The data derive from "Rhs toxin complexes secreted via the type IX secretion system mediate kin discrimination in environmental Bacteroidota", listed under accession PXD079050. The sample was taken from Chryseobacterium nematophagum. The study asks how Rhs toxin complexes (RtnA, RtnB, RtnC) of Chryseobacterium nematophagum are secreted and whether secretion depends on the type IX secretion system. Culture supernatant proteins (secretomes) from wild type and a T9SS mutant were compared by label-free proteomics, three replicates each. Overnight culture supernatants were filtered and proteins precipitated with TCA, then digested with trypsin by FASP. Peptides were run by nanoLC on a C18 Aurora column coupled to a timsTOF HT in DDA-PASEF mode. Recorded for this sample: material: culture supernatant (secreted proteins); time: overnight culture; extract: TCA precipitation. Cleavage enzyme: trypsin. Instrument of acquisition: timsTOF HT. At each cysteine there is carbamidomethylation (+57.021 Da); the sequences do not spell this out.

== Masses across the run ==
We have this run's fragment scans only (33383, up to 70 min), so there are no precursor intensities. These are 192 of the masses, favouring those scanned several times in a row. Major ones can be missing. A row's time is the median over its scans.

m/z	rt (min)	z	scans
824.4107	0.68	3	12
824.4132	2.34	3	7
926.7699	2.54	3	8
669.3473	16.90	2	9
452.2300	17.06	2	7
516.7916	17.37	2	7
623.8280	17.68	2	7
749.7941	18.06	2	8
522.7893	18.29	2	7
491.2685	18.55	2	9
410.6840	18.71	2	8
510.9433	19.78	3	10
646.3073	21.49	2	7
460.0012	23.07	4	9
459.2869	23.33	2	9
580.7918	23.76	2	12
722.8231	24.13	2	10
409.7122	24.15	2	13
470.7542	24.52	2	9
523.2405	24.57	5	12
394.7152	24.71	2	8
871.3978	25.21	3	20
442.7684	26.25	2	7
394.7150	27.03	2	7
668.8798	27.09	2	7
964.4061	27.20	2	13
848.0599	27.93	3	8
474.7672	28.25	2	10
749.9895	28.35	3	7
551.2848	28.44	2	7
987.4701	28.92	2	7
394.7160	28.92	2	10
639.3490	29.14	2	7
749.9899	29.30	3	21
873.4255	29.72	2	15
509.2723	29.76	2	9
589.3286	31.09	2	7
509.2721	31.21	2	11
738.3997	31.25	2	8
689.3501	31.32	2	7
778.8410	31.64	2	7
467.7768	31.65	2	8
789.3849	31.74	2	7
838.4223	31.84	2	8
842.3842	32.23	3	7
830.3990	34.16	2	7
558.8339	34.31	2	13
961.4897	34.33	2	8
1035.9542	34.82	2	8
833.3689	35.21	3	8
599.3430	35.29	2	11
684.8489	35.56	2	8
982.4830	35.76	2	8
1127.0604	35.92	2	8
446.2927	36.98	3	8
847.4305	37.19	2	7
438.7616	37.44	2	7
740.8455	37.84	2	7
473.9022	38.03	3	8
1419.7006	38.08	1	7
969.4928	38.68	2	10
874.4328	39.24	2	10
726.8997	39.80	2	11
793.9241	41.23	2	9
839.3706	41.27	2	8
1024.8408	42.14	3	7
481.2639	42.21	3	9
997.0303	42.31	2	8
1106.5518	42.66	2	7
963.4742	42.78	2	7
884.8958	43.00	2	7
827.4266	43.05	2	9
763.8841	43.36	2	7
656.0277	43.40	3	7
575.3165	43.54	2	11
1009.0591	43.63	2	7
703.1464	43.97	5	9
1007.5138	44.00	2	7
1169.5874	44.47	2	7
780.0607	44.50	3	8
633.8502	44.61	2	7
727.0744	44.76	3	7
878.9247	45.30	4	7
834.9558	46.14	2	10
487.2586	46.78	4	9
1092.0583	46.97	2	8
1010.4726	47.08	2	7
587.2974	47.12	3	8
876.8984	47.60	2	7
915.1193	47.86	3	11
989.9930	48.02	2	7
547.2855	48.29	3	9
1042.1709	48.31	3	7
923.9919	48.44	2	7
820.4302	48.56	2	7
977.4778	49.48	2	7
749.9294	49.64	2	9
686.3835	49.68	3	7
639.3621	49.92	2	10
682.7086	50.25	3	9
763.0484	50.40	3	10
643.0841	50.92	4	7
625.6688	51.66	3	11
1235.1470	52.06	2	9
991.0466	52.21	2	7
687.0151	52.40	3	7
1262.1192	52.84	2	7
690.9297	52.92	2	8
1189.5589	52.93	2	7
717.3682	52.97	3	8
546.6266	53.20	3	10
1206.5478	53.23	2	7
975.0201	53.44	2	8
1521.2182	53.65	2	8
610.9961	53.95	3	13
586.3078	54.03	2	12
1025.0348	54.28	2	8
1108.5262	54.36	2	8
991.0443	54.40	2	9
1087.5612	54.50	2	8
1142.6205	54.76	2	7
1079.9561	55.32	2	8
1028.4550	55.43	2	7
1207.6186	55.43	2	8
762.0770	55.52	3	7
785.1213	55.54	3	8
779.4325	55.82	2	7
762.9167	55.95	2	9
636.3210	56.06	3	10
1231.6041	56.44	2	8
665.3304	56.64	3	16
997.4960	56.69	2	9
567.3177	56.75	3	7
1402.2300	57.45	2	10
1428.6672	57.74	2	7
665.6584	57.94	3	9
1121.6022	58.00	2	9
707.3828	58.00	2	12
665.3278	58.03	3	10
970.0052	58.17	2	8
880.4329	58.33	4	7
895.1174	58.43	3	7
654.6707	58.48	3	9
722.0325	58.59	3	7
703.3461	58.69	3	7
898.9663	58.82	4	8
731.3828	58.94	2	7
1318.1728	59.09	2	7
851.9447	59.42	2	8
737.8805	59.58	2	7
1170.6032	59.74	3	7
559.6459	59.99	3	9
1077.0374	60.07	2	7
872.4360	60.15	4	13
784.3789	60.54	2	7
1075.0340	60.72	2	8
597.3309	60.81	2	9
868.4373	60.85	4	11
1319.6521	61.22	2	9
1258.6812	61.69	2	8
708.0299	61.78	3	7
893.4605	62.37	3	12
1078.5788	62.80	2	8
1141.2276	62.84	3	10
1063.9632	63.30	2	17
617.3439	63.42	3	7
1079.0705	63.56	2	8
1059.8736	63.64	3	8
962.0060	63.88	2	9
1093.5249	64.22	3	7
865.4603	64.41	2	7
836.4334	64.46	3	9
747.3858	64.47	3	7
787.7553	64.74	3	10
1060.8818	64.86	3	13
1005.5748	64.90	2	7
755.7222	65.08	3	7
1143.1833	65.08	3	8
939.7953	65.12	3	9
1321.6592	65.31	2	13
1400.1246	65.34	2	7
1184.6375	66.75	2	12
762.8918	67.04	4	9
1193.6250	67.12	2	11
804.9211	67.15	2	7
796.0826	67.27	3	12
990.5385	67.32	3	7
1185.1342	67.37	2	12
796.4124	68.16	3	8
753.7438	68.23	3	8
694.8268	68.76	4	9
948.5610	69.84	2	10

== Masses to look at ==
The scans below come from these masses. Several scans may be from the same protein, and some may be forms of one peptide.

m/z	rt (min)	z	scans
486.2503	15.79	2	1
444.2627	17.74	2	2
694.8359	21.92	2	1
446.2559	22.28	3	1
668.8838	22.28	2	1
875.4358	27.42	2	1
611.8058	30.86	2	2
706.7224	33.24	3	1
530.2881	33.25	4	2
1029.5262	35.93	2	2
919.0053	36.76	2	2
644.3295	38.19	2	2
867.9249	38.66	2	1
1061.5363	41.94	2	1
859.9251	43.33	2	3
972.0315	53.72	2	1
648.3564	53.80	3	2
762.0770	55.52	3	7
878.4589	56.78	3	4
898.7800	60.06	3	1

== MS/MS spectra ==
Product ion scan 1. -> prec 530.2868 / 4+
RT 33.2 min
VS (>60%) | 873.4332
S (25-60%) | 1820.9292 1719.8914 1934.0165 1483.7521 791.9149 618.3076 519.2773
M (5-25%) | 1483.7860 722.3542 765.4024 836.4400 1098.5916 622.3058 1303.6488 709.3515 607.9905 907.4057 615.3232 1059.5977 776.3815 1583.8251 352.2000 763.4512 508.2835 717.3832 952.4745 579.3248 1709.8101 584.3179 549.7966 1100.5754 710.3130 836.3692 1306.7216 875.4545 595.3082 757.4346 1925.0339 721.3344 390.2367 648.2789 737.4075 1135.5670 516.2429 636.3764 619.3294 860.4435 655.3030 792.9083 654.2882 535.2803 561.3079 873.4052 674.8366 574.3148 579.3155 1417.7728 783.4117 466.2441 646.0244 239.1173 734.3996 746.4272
Peptide: ALLTHVGAWAPKPEQEATAK, 99%
Protein: Aminotransferase class I/II-fold pyridoxal phosphate-dependent enzyme (D1632_11650, A0A3M7L6C9)
Matched peaks: int(LTH) 352.2000, y4 390.2367, y5 519.2773, y10^2+ 549.7966, int(PKPEQE) 709.3515, b8 763.4512, y7 776.3815, y15-NH3^2+ 783.4117, y15^2+ 791.9149, y16^2+ 860.4435, y8 873.4332, y10 1098.5916, y14 1483.7521, y16 1719.8914, y17 1820.9292, y18 1934.0165

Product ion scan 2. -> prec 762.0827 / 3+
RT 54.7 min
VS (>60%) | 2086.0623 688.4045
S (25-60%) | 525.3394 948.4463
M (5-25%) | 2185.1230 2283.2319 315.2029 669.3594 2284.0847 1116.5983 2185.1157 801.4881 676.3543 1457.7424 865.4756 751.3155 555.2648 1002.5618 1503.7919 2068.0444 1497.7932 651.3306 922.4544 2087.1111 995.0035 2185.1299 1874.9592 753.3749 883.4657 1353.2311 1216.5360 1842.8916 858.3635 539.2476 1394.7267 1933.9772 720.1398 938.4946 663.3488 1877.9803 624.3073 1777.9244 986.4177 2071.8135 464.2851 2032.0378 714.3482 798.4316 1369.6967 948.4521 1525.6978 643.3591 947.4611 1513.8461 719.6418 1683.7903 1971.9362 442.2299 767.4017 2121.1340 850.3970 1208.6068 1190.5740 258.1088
Peptide: GAEIANLTIGDLNSNIYPIPAK, 90%
Protein: Aminotransferase class I/II-fold pyridoxal phosphate-dependent enzyme (D1632_11650, A0A3M7L6C9)
Matched peaks: b3 258.1088, y3 315.2029, b5 442.2299, y5 525.3394, b6-NH3 539.2476, b7 669.3594, y6 688.4045, b8-NH3 753.3749, y7 801.4881, b9-H2O 865.4756, y9 1002.5618, y10 1116.5983, b14 1369.6967, y14-NH3 1497.7932

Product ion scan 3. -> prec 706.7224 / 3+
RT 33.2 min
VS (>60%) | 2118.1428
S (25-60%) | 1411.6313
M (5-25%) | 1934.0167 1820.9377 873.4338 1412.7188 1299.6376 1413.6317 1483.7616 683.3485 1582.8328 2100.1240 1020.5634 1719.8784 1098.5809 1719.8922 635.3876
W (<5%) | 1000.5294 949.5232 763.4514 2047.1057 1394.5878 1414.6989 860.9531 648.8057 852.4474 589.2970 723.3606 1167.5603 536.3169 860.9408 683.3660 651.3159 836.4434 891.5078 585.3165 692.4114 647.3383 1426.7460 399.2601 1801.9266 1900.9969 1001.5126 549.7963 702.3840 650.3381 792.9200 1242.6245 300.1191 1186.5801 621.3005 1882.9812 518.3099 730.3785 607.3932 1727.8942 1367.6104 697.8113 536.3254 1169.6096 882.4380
Same neutral mass as scan 1, at another charge and at about the same time. Recurring here: scan 1's b8, y8, y10, y10^2+, y14, y16, y17 and y18.
Peptide: ALLTHVGAWAPKPEQEATAK, 99%
Protein: Aminotransferase class I/II-fold pyridoxal phosphate-dependent enzyme (D1632_11650, A0A3M7L6C9)
Matched peaks: b4 399.2601, b5-H2O 518.3099, b5 536.3169, y10^2+ 549.7963, y11^2+ 585.3165, a6 607.3932, b6 635.3876, y6 647.3383, b7 692.4114, b8 763.4514, y8 873.4338, b9 949.5232, y9 1001.5126, b10 1020.5634, y10 1098.5809, y11 1169.6096, y13 1426.7460, y14 1483.7616, y15 1582.8328, y16 1719.8784, y17 1820.9377, b18-H2O 1882.9812, b18 1900.9969, y18 1934.0167, y19 2047.1057, parent 2118.1428

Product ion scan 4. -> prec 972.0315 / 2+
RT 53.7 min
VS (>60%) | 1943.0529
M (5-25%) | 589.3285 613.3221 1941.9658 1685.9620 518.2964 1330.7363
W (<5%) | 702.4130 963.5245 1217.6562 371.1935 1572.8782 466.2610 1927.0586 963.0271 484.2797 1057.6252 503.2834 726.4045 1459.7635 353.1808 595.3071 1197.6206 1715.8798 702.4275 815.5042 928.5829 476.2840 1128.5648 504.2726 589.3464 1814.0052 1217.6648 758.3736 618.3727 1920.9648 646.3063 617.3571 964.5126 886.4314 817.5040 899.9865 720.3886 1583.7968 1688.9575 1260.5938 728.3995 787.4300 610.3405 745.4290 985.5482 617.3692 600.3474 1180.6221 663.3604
Peptide: EQLLEICELILAENKK, 99%
Protein: Aminotransferase class I/II-fold pyridoxal phosphate-dependent enzyme (D1632_11650, A0A3M7L6C9)
Matched peaks: b3-H2O 353.1808, b3 371.1935, b4-H2O 466.2610, b4 484.2797, y4 518.2964, y5 589.3285, b5-H2O 595.3071, b5 613.3221, y6 702.4130, b6 726.4045, y7 815.5042, b7 886.4314, y8 928.5829, parent-H2O^2+ 963.0271, parent-NH3^2+ 963.5245, y9 1057.6252, b9 1128.5648, y10 1217.6562, y11 1330.7363, y12 1459.7635, y13 1572.8782, y14 1685.9620, y15 1814.0052, parent 1943.0529

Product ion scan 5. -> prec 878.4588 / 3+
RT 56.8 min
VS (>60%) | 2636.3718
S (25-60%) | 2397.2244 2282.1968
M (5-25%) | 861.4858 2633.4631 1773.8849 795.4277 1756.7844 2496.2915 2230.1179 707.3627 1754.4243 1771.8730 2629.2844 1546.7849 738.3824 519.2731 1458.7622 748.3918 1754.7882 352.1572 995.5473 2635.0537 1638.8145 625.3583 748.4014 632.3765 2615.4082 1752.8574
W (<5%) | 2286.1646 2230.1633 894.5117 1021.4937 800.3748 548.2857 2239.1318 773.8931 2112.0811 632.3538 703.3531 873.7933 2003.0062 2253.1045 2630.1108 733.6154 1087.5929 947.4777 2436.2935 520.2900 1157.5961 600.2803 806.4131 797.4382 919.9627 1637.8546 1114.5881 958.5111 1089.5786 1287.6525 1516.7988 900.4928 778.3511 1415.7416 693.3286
Peptide: HVDPVSLLPEMKEYTVYIDGISK, 99%
Protein: Aminotransferase class I/II-fold pyridoxal phosphate-dependent enzyme (D1632_11650, A0A3M7L6C9)
Matched peaks: b3 352.1572, y5 519.2731, a5 520.2900, b5 548.2857, y6 632.3538, b13^2+ 738.3824, b7 748.4014, y13^2+ 773.8931, y7 795.4277, b8 861.4858, b16^2+ 919.9627, y9 995.5473, b10 1087.5929, y11 1287.6525, y12 1415.7416, y13 1546.7849, b14 1638.8145, b19 2230.1179, y20 2282.1968, y21 2397.2244, y22 2496.2915

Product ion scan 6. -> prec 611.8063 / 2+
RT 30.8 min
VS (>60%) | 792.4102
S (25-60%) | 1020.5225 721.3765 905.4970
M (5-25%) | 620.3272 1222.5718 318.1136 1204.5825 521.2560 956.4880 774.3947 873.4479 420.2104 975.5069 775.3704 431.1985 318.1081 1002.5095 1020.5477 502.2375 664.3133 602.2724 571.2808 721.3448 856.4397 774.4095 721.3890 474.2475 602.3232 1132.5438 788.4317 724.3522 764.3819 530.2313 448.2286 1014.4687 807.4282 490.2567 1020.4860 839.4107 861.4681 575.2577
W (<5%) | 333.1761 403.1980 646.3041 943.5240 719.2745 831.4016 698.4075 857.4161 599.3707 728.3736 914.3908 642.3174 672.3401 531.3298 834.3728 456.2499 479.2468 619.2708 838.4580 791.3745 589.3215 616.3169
Peptide: AMDIATVTSGEK, 99%
Protein: T9SS C-terminal target domain-containing protein (D1632_00030, A0A3M7LGI3)
Matched peaks: b3 318.1136, y3 333.1761, y4 420.2104, b4 431.1985, b5 502.2375, y5 521.2560, y6-H2O 602.3232, y6 620.3272, y7 721.3765, y8-H2O 774.3947, y8 792.4102, y9 905.4970, y10-H2O 1002.5095, y10 1020.5225

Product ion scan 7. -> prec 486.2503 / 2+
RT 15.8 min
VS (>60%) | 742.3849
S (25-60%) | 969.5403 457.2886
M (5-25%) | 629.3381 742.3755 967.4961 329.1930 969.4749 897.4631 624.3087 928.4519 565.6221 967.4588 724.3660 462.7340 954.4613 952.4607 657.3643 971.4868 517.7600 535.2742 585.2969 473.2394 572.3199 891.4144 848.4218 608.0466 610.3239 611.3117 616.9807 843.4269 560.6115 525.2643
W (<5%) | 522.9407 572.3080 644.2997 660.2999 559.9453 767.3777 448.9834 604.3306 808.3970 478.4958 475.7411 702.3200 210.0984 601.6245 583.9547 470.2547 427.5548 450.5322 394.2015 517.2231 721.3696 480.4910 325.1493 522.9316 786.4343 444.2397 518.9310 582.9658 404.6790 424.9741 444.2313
Peptide: QTGVEQPGR, 35%
Protein: Uncharacterized protein (D1632_02235, A0A3M7LDJ1), if the peptide is right
Matched peaks: y3 329.1930, y7-H2O 724.3660, y7 742.3849, y8 843.4269, parent 971.4868

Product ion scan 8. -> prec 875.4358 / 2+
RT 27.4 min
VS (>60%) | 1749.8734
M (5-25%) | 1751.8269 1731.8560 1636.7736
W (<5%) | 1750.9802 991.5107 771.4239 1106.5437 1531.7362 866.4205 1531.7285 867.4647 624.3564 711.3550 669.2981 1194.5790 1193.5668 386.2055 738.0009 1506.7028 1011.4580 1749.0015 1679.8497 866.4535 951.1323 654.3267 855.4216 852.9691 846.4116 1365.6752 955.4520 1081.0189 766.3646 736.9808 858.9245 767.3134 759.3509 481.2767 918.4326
Peptide: ISENLSDGYFHSRPK, 99%
Protein: Pyridoxine/pyridoxamine 5'-phosphate oxidase (pdxH, A0A3M7LCR8)
Matched peaks: y5 624.3564, b7 759.3509, y13-H2O^2+ 766.3646, y6 771.4239, parent-H2O^2+ 866.4205, y8 991.5107, y9 1106.5437, y10 1193.5668, y10 iso1 1194.5790, b13 1506.7028, y13-H2O 1531.7285, y14 1636.7736

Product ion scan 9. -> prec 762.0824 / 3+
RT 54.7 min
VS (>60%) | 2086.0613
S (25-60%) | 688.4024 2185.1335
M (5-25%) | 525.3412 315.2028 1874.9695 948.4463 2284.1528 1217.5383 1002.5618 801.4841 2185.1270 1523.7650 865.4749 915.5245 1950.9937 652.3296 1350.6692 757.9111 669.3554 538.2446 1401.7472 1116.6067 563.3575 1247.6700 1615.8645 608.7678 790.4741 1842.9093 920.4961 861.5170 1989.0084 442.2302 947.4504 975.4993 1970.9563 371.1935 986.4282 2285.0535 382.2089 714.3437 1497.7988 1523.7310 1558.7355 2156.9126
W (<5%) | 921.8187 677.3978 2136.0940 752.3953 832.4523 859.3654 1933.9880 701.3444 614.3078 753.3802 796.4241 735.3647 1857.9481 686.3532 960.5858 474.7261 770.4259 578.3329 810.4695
The same precursor as scan 2 and at about the same time. Recurring here: that scan's b5, b7, y3, y5, y6, y7, y9 and y10.
Peptide: GAEIANLTIGDLNSNIYPIPAK, 99%
Protein: Aminotransferase class I/II-fold pyridoxal phosphate-dependent enzyme (D1632_11650, A0A3M7L6C9)
Matched peaks: y3 315.2028, b4 371.1935, b5 442.2302, y5 525.3412, b7-NH3 652.3296, b7 669.3554, y6 688.4024, b8-H2O 752.3953, b8-NH3 753.3802, y14^2+ 757.9111, y7 801.4841, b9-H2O 865.4749, y8 915.5245, y9 1002.5618, y10 1116.6067, y13 1401.7472, y14-NH3 1497.7988, y15 1615.8645

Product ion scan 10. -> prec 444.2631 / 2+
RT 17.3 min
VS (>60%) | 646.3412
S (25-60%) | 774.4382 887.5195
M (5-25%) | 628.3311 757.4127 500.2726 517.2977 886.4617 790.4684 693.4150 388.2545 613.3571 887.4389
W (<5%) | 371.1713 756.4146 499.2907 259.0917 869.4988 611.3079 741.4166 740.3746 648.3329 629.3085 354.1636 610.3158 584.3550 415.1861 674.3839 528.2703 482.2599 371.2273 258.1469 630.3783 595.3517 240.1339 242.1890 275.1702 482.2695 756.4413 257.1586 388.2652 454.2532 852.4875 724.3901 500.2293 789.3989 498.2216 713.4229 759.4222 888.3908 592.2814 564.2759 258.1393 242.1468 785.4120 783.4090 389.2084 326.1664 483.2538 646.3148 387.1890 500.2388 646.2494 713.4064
Peptide: LKEEIQK, 99%
Protein: Aminotransferase class I/II-fold pyridoxal phosphate-dependent enzyme (D1632_11650, A0A3M7L6C9)
Matched peaks: b2 242.1890, y2-NH3 258.1469, int(EE) 259.0917, y2 275.1702, b3 371.2273, int(KEE) 387.1890, y3 388.2545, b4-H2O 482.2599, y4-H2O 499.2907, int(EEIQ) 500.2388, b4 500.2726, y4 517.2977, b5-H2O 595.3517, b5 613.3571, y5-H2O 628.3311, y5-NH3 629.3085, y5 646.3412, a6 713.4229, b6-NH3 724.3901, b6 741.4166, y6-NH3 757.4127, y6 774.4382, parent 887.5195

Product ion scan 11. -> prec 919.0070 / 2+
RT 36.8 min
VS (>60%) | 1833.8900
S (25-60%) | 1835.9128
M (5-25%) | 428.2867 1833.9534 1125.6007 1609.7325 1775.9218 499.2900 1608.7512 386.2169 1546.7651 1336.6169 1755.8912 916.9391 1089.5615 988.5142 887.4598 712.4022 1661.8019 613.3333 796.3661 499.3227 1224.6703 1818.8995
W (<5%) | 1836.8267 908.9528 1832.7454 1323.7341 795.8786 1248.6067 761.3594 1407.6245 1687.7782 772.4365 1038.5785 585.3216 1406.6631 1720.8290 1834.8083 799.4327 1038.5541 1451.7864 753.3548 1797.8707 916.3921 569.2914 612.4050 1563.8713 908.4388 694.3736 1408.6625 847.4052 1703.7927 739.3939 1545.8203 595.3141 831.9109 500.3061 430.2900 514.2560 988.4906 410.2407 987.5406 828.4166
Peptide: GSQLGAVVSPQSQVIPNR, 90%
Protein: Pyridoxine/pyridoxamine 5'-phosphate oxidase (pdxH, A0A3M7LCR8)
Matched peaks: y3 386.2169, y4 499.2900, b6 514.2560, b7-H2O 595.3141, b7 613.3333, b8 712.4022, b9 799.4327, y9 1038.5785, y10 1125.6007, y11 1224.6703, y12 1323.7341, b15 1451.7864
Probable co-eluting peptide: ILSNASCTTNCLAPLAK (2+, m/z 917.45): y4 428.2867, y5 499.3227, y6 612.4050, y7 772.4365, y11 1248.6067, y16 1720.8290

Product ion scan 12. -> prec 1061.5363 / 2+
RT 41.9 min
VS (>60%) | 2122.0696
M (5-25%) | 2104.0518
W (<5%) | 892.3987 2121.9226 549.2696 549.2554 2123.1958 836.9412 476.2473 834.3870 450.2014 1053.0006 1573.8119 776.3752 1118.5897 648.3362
Peptide: GTQYVVQ[Deamidated]DLGIIKDDASNGK, 85%
Protein: T9SS C-terminal target domain-containing protein (D1632_00030, A0A3M7LGI3)
Matched peaks: b4 450.2014, y5 476.2473, b5 549.2696, b6 648.3362, y8 834.3870, y16^2+ 836.9412, b8 892.3987, y15 1573.8119, parent 2122.0696

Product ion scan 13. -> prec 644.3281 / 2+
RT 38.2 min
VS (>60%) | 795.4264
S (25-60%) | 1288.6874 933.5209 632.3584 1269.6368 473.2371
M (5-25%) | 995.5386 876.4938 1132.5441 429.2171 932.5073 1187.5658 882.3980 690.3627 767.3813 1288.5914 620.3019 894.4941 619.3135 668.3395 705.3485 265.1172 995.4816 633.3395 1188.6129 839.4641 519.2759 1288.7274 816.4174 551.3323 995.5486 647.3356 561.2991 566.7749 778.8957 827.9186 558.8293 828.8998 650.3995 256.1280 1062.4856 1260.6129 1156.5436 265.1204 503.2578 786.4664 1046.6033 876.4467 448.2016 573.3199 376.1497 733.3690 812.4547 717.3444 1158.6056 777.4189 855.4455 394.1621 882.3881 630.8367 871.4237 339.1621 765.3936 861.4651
Compared with scan 5, this peptide measures about 1345.71 Da lighter. Recurring here: scan 5's y5, y6, y7 and y9.
Peptide: EYTVYIDGISK, 99%
Protein: Aminotransferase class I/II-fold pyridoxal phosphate-dependent enzyme (D1632_11650, A0A3M7L6C9)
Matched peaks: a2 265.1172, b3-H2O 376.1497, b3 394.1621, y5 519.2759, y6 632.3584, y7-H2O 777.4189, y7 795.4264, y8-H2O 876.4938, y8 894.4941, y9 995.5386, y10 1158.6056

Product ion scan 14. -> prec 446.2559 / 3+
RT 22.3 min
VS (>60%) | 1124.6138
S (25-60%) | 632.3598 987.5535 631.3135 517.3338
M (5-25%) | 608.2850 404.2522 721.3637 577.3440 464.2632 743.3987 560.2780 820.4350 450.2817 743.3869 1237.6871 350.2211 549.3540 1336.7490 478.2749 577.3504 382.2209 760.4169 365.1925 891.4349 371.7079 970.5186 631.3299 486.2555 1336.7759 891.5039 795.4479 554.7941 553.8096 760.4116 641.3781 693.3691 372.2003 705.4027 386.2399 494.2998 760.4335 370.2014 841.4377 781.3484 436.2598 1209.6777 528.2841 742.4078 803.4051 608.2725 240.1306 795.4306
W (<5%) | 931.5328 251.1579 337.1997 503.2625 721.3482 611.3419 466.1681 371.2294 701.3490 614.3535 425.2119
Peptide: VLHGGIQDLKEK, 99%
Protein: Aminotransferase class I/II-fold pyridoxal phosphate-dependent enzyme (D1632_11650, A0A3M7L6C9)
Matched peaks: b3 350.2211, int(LHGG) 365.1925, int(LKE) 371.2294, y6-H2O^2+ 371.7079, y6-NH3^2+ 372.2003, y3-H2O 386.2399, y3 404.2522, b5 464.2632, int(DLKE) 486.2555, y4 517.3338, a6 549.3540, y10-H2O^2+ 553.8096, b6 577.3440, y5-H2O 614.3535, y5 632.3598, b7 705.4027, y6-H2O 742.4078, y6-NH3 743.3987, y6 760.4169, b8-NH3 803.4051, b8 820.4350, y9-NH3 970.5186, y9 987.5535, y10 1124.6138, y11 1237.6871

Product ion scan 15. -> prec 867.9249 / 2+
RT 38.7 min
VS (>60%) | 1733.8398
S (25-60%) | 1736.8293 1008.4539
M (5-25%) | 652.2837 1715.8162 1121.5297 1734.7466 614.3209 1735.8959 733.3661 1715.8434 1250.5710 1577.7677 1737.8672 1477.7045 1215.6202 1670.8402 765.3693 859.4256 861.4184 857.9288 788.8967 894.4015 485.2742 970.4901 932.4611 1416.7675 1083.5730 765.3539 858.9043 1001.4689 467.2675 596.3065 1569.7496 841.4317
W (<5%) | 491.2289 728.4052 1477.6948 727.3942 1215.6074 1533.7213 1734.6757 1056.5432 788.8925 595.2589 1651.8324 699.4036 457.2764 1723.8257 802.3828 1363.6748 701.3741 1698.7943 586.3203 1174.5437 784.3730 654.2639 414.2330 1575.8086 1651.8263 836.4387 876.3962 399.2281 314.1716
Peptide: ASVGGLEINEIGGM[Oxidation]M[Oxidation]PK, 99%
Protein: Aminotransferase class I/II-fold pyridoxal phosphate-dependent enzyme (D1632_11650, A0A3M7L6C9)
Matched peaks: a6 457.2764, b6-H2O 467.2675, b6 485.2742, a7 586.3203, y5 595.2589, b7-H2O 596.3065, b7 614.3209, y6 652.2837, a8 699.4036, b8 727.3942, y7 765.3693, y15^2+ 788.8925, b9 841.4317, parent-H2O^2+ 858.9043, parent-NH3^2+ 859.4256, y8-H2O 876.3962, y8 894.4015, b10 970.4901, y9 1008.4539, b11 1083.5730, y10 1121.5297, y11 1250.5710, y12 1363.6748, y14 1477.7045

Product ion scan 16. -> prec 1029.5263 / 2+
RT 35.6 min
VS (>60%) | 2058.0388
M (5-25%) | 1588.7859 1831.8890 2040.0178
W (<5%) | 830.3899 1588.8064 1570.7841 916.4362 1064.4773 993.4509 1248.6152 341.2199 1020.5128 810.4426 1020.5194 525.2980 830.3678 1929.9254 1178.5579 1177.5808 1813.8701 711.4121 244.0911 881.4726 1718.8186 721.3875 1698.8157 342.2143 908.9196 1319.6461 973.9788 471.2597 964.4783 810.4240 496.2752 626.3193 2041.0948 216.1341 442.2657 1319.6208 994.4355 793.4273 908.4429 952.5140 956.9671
Peptide: no peptide assigned

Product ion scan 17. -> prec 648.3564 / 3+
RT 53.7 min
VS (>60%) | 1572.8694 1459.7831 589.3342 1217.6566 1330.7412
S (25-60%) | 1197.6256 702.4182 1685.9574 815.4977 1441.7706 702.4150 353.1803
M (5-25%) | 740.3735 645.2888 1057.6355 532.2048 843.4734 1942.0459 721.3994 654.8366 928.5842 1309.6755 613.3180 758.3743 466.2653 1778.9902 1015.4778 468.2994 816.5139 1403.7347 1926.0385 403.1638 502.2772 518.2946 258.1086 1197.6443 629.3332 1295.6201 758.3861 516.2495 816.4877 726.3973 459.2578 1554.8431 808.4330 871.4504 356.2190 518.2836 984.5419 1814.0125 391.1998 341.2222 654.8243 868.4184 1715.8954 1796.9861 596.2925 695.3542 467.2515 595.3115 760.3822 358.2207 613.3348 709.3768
Same neutral mass as scan 4, in a different charge state and at about the same time. Shared peaks include scan 4's y8, y9, y10, y11, y12, y13, y14 and y15.
Peptide: EQLLEICELILAENKK, 99%
Protein: Aminotransferase class I/II-fold pyridoxal phosphate-dependent enzyme (D1632_11650, A0A3M7L6C9)
Matched peaks: b2 258.1086, b3-H2O 353.1803, int(LLE) 356.2190, int(EIC) 403.1638, b4-H2O 466.2653, b4-NH3 467.2515, int(LEIC) 516.2495, y4 518.2946, int(EICE) 532.2048, y5 589.3342, b5-H2O 595.3115, b5-NH3 596.2925, b5 613.3180, y6 702.4150, b6-NH3 709.3768, b6 726.3973, y7 815.4977, y14^2+ 843.4734, b7-H2O 868.4184, y8 928.5842, b8 1015.4778, y9 1057.6355, y10 1217.6566, y11 1330.7412, y12-H2O 1441.7706, y12 1459.7831, y13 1572.8694, y14 1685.9574, y15-NH3 1796.9861, y15 1814.0125

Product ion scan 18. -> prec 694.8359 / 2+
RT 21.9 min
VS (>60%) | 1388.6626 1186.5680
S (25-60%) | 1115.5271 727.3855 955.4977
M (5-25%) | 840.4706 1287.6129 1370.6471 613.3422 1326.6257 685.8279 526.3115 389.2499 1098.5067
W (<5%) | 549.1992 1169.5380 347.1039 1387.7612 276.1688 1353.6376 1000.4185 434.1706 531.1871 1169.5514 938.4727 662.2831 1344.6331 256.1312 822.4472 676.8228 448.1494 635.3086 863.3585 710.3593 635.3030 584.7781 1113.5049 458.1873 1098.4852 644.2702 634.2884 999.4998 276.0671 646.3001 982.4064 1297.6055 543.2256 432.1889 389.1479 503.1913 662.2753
Peptide: TTACDINSHITR, 99%
Protein: T9SS C-terminal target domain-containing protein (D1632_00030, A0A3M7LGI3)
Matched peaks: b3-H2O 256.1312, int(CD) 276.0671, y2 276.1688, int(ACD) 347.1039, int(CDI) 389.1479, y3 389.2499, b4 434.1706, int(TACD) 448.1494, int(CDIN) 503.1913, y4 526.3115, b5-H2O 531.1871, b5 549.1992, y10-H2O^2+ 584.7781, y5 613.3422, a6 634.2884, y11-H2O^2+ 635.3030, b6-H2O 644.2702, b6 662.2831, parent-H2O^2+ 685.8279, y6-NH3 710.3593, y6 727.3855, y7 840.4706, b8 863.3585, y8-NH3 938.4727, y8 955.4977, b9-H2O 982.4064, b9 1000.4185, y9-NH3 1098.5067, b10 1113.5049, y9 1115.5271, y10-NH3 1169.5380, y10 1186.5680, y11 1287.6129, parent 1388.6626

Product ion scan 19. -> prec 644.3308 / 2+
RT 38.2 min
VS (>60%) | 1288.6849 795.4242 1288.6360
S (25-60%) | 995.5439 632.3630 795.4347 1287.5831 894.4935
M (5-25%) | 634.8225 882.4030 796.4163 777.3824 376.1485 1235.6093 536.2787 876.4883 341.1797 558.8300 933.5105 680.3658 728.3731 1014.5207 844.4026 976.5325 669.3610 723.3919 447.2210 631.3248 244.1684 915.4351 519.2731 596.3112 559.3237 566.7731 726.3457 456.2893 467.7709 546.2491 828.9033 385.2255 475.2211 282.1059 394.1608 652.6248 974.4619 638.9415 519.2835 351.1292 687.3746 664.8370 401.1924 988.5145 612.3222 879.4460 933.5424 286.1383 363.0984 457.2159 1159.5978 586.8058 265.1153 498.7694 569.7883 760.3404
The same precursor as scan 13 and at about the same time. Recurring here: that scan's b3, y5, y6, y7, y8 and y9.
Peptide: EYTVYIDGISK, 99%
Protein: Aminotransferase class I/II-fold pyridoxal phosphate-dependent enzyme (D1632_11650, A0A3M7L6C9)
Matched peaks: a2 265.1153, int(IDG) 286.1383, b3-H2O 376.1485, b3 394.1608, b4-H2O 475.2211, y5 519.2731, y6 632.3630, y7 795.4242, y8-H2O 876.4883, y8 894.4935, y9 995.5439

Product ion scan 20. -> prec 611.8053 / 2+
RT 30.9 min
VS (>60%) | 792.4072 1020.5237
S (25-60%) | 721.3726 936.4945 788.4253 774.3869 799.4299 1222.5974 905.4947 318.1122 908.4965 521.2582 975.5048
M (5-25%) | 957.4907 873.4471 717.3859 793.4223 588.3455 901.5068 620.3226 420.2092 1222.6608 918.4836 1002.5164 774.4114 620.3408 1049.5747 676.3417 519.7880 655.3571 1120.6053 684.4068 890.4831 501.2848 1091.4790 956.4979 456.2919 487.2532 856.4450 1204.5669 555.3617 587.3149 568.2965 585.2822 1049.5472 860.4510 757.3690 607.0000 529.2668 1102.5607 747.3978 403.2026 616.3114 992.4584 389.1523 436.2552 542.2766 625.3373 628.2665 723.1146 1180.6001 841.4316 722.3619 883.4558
The same precursor as scan 6 and at about the same time. The peaks in common include that scan's b3, y4, y5, y6, y7, y8, y9 and y10.
Peptide: AMDIATVTSGEK, 99%
Protein: T9SS C-terminal target domain-containing protein (D1632_00030, A0A3M7LGI3)
Matched peaks: b3 318.1122, y4 420.2092, y5 521.2582, y6 620.3226, y7 721.3726, y8 792.4072, y9 905.4947, y10-H2O 1002.5164, y10 1020.5237, parent 1222.5974

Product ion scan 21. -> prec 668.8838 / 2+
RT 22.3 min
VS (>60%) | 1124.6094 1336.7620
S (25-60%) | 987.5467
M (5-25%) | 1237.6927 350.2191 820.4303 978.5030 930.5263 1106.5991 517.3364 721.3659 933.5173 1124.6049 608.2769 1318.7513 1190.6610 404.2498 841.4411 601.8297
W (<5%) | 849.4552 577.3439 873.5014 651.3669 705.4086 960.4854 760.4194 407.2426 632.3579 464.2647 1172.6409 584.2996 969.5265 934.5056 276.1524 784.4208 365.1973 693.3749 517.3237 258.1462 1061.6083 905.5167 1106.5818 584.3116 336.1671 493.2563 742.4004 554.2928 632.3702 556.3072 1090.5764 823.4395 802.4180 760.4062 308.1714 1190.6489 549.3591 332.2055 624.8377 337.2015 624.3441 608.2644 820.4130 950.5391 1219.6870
Same neutral mass as scan 14, in a different charge state and at about the same time. Shared peaks include scan 14's b8, y3, y4, y5, y6, y9, y10 and y11.
Peptide: VLHGGIQDLKEK, 99%
Protein: Aminotransferase class I/II-fold pyridoxal phosphate-dependent enzyme (D1632_11650, A0A3M7L6C9)
Matched peaks: y2-H2O 258.1462, y2 276.1524, int(LHG) 308.1714, b3-H2O 332.2055, b3 350.2191, y3 404.2498, b4 407.2426, b5 464.2647, y4 517.3364, y10-NH3^2+ 554.2928, b6 577.3439, y5 632.3579, b7 705.4086, y6-H2O 742.4004, y6 760.4194, b8-H2O 802.4180, b8 820.4303, y7 873.5014, a9 905.5167, y8 930.5263, b9 933.5173, y9-H2O 969.5265, y9 987.5467, b10 1061.6083, y10-H2O 1106.5991, y10 1124.6049, b11-H2O 1172.6409, b11 1190.6489, y11-H2O 1219.6870, y11 1237.6927, parent 1336.7620

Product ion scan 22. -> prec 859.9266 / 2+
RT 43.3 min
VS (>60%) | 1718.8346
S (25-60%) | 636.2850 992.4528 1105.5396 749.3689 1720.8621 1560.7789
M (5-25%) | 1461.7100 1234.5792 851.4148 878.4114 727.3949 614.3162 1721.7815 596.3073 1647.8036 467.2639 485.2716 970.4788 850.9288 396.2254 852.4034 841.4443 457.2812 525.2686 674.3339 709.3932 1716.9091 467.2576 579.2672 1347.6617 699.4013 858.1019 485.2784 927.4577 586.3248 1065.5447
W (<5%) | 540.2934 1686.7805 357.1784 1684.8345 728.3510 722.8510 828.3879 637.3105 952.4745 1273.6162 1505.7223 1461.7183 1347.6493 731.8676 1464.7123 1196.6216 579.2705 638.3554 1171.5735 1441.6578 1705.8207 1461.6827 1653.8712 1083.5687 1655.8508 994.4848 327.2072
Relative to scan 15, this peptide measures about 16.00 Da lighter. Shared peaks include that scan's b6, b7, b8, b9, b10 and b11. Moved by the same mass: that scan's y5 to 579.2672, y6 to 636.2850, y7 to 749.3689, y8 to 878.4114, y9 to 992.4528.
Peptide: ASVGGLEINEIGGM[Oxidation]MPK, 55%; or ASVGGLEINEIGGMM[Oxidation]PK, 45%
The fragments leave the site open.
Protein: Aminotransferase class I/II-fold pyridoxal phosphate-dependent enzyme (D1632_11650, A0A3M7L6C9)
Matched peaks under the best match: int(EIN) 357.1784, b6-H2O 467.2639, b6 485.2716, y5 579.2672, b7-H2O 596.3073, b7 614.3162, y6 636.2850, y12^2+ 674.3339, a8 699.4013, b8-H2O 709.3932, y14-NH3^2+ 722.8510, b8 727.3949, y7 749.3689, b9 841.4443, parent-H2O^2+ 850.9288, parent-NH3^2+ 851.4148, y8 878.4114, b10-H2O 952.4745, b10 970.4788, y9 992.4528, b11 1083.5687, y10 1105.5396, y11 1234.5792, y12 1347.6617, y14 1461.7100, y15 1560.7789, y16 1647.8036

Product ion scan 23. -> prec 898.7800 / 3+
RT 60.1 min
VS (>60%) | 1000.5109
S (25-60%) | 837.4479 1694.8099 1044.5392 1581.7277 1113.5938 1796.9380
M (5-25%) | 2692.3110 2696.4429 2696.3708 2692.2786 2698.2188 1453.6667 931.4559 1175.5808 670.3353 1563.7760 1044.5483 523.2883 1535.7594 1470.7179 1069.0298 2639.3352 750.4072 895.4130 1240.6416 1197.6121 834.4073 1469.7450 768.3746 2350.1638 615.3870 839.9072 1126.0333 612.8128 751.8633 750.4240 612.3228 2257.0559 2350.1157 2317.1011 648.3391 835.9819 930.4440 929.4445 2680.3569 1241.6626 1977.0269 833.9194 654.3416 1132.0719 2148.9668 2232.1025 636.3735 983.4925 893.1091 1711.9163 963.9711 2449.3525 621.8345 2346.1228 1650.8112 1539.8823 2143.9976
Peptide: GEDQKPLYLMYDQIYSNLTFGAK, 99%
Protein: Aminotransferase class I/II-fold pyridoxal phosphate-dependent enzyme (D1632_11650, A0A3M7L6C9)
Matched peaks: y5 523.2883, y11-H2O^2+ 612.3228, y11-NH3^2+ 612.8128, y6 636.3735, y12-NH3^2+ 670.3353, y7 750.4072, y13-NH3^2+ 751.8633, y8 837.4479, parent-NH3^3+ 893.1091, b15^2+ 929.4445, b8 931.4559, y16^2+ 963.9711, y9-NH3 983.4925, y9 1000.5109, b9 1044.5392, y18^2+ 1069.0298, y10 1113.5938, b10 1175.5808, y11 1241.6626, b12 1453.6667, b13 1581.7277, b14 1694.8099

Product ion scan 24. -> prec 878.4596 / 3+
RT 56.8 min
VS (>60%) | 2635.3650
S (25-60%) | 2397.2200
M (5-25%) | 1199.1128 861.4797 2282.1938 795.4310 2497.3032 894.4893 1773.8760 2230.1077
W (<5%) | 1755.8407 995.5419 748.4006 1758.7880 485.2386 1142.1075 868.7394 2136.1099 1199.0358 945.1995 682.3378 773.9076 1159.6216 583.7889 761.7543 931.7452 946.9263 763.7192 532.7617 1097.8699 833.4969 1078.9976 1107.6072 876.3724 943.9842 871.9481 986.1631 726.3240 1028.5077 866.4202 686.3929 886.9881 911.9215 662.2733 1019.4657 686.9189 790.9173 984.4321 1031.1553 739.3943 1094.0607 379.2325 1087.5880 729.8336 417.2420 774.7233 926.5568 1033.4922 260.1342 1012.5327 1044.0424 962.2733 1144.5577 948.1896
Same precursor as scan 5 and at about the same time. Recurring here: scan 5's b8, b10, b19, y7, y9, y13^2+, y20 and y21.
Peptide: HVDPVSLLPEMKEYTVYIDGISK, 90%
Protein: Aminotransferase class I/II-fold pyridoxal phosphate-dependent enzyme (D1632_11650, A0A3M7L6C9)
Matched peaks: b7 748.4006, y13^2+ 773.9076, y7 795.4310, b8 861.4797, y8 894.4893, y9 995.5419, b10 1087.5880, y21^2+ 1199.1128, y15-NH3 1755.8407, b19 2230.1077, y20 2282.1938, y21 2397.2200

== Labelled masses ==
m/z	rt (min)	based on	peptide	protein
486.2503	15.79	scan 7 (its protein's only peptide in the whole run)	QTGVEQPGR (only a guess)	Uncharacterized protein (A0A3M7LDJ1), if the peptide is right (rests on one peptide)
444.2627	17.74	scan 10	LKEEIQK	Aminotransferase class I/II-fold pyridoxal phosphate-dependent enzyme (A0A3M7L6C9)
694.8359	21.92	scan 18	TTACDINSHITR	T9SS C-terminal target domain-containing protein (A0A3M7LGI3)
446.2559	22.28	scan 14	VLHGGIQDLKEK	Aminotransferase class I/II-fold pyridoxal phosphate-dependent enzyme (A0A3M7L6C9)
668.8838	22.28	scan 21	VLHGGIQDLKEK	Aminotransferase class I/II-fold pyridoxal phosphate-dependent enzyme (A0A3M7L6C9)
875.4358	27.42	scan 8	ISENLSDGYFHSRPK	pdxH
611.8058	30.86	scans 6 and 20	AMDIATVTSGEK	T9SS C-terminal target domain-containing protein (A0A3M7LGI3)
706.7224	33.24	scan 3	ALLTHVGAWAPKPEQEATAK	Aminotransferase class I/II-fold pyridoxal phosphate-dependent enzyme (A0A3M7L6C9)
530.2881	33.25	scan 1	ALLTHVGAWAPKPEQEATAK	Aminotransferase class I/II-fold pyridoxal phosphate-dependent enzyme (A0A3M7L6C9)
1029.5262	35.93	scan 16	unassigned	-
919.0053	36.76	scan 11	GSQLGAVVSPQSQVIPNR	pdxH
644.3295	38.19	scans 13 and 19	EYTVYIDGISK	Aminotransferase class I/II-fold pyridoxal phosphate-dependent enzyme (A0A3M7L6C9)
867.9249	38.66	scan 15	ASVGGLEINEIGGM[Oxidation]M[Oxidation]PK	Aminotransferase class I/II-fold pyridoxal phosphate-dependent enzyme (A0A3M7L6C9)
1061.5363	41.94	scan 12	GTQYVVQ[Deamidated]DLGIIKDDASNGK	T9SS C-terminal target domain-containing protein (A0A3M7LGI3)
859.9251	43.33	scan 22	ASVGGLEINEIGGM[Oxidation]MPK (site uncertain)	Aminotransferase class I/II-fold pyridoxal phosphate-dependent enzyme (A0A3M7L6C9)
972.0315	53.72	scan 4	EQLLEICELILAENKK	Aminotransferase class I/II-fold pyridoxal phosphate-dependent enzyme (A0A3M7L6C9)
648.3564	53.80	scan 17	EQLLEICELILAENKK	Aminotransferase class I/II-fold pyridoxal phosphate-dependent enzyme (A0A3M7L6C9)
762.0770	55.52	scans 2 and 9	GAEIANLTIGDLNSNIYPIPAK	Aminotransferase class I/II-fold pyridoxal phosphate-dependent enzyme (A0A3M7L6C9)
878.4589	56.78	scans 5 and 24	HVDPVSLLPEMKEYTVYIDGISK	Aminotransferase class I/II-fold pyridoxal phosphate-dependent enzyme (A0A3M7L6C9)
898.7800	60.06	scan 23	GEDQKPLYLMYDQIYSNLTFGAK	Aminotransferase class I/II-fold pyridoxal phosphate-dependent enzyme (A0A3M7L6C9)

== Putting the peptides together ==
- Scans 1, 2, 3, 4, 5, 9, 10, 13, 14, 15, 17, 19, 21, 22, 23 and 24: 9 peptides of Aminotransferase class I/II-fold pyridoxal phosphate-dependent enzyme (D1632_11650, A0A3M7L6C9). These scans cover residues 29-57, 184-199, 201-246, 270-289, 314-325 and 392-408 of its 417 residues.
- Scans 6, 12, 18 and 20: 3 peptides of T9SS C-terminal target domain-containing protein (D1632_00030, A0A3M7LGI3). These scans cover residues 41-52, 128-139 and 165-184 of its 388 residues.
- Scans 8 and 11: 2 peptides of Pyridoxine/pyridoxamine 5'-phosphate oxidase (pdxH, A0A3M7LCR8). These scans cover residues 116-148 of its 213 residues.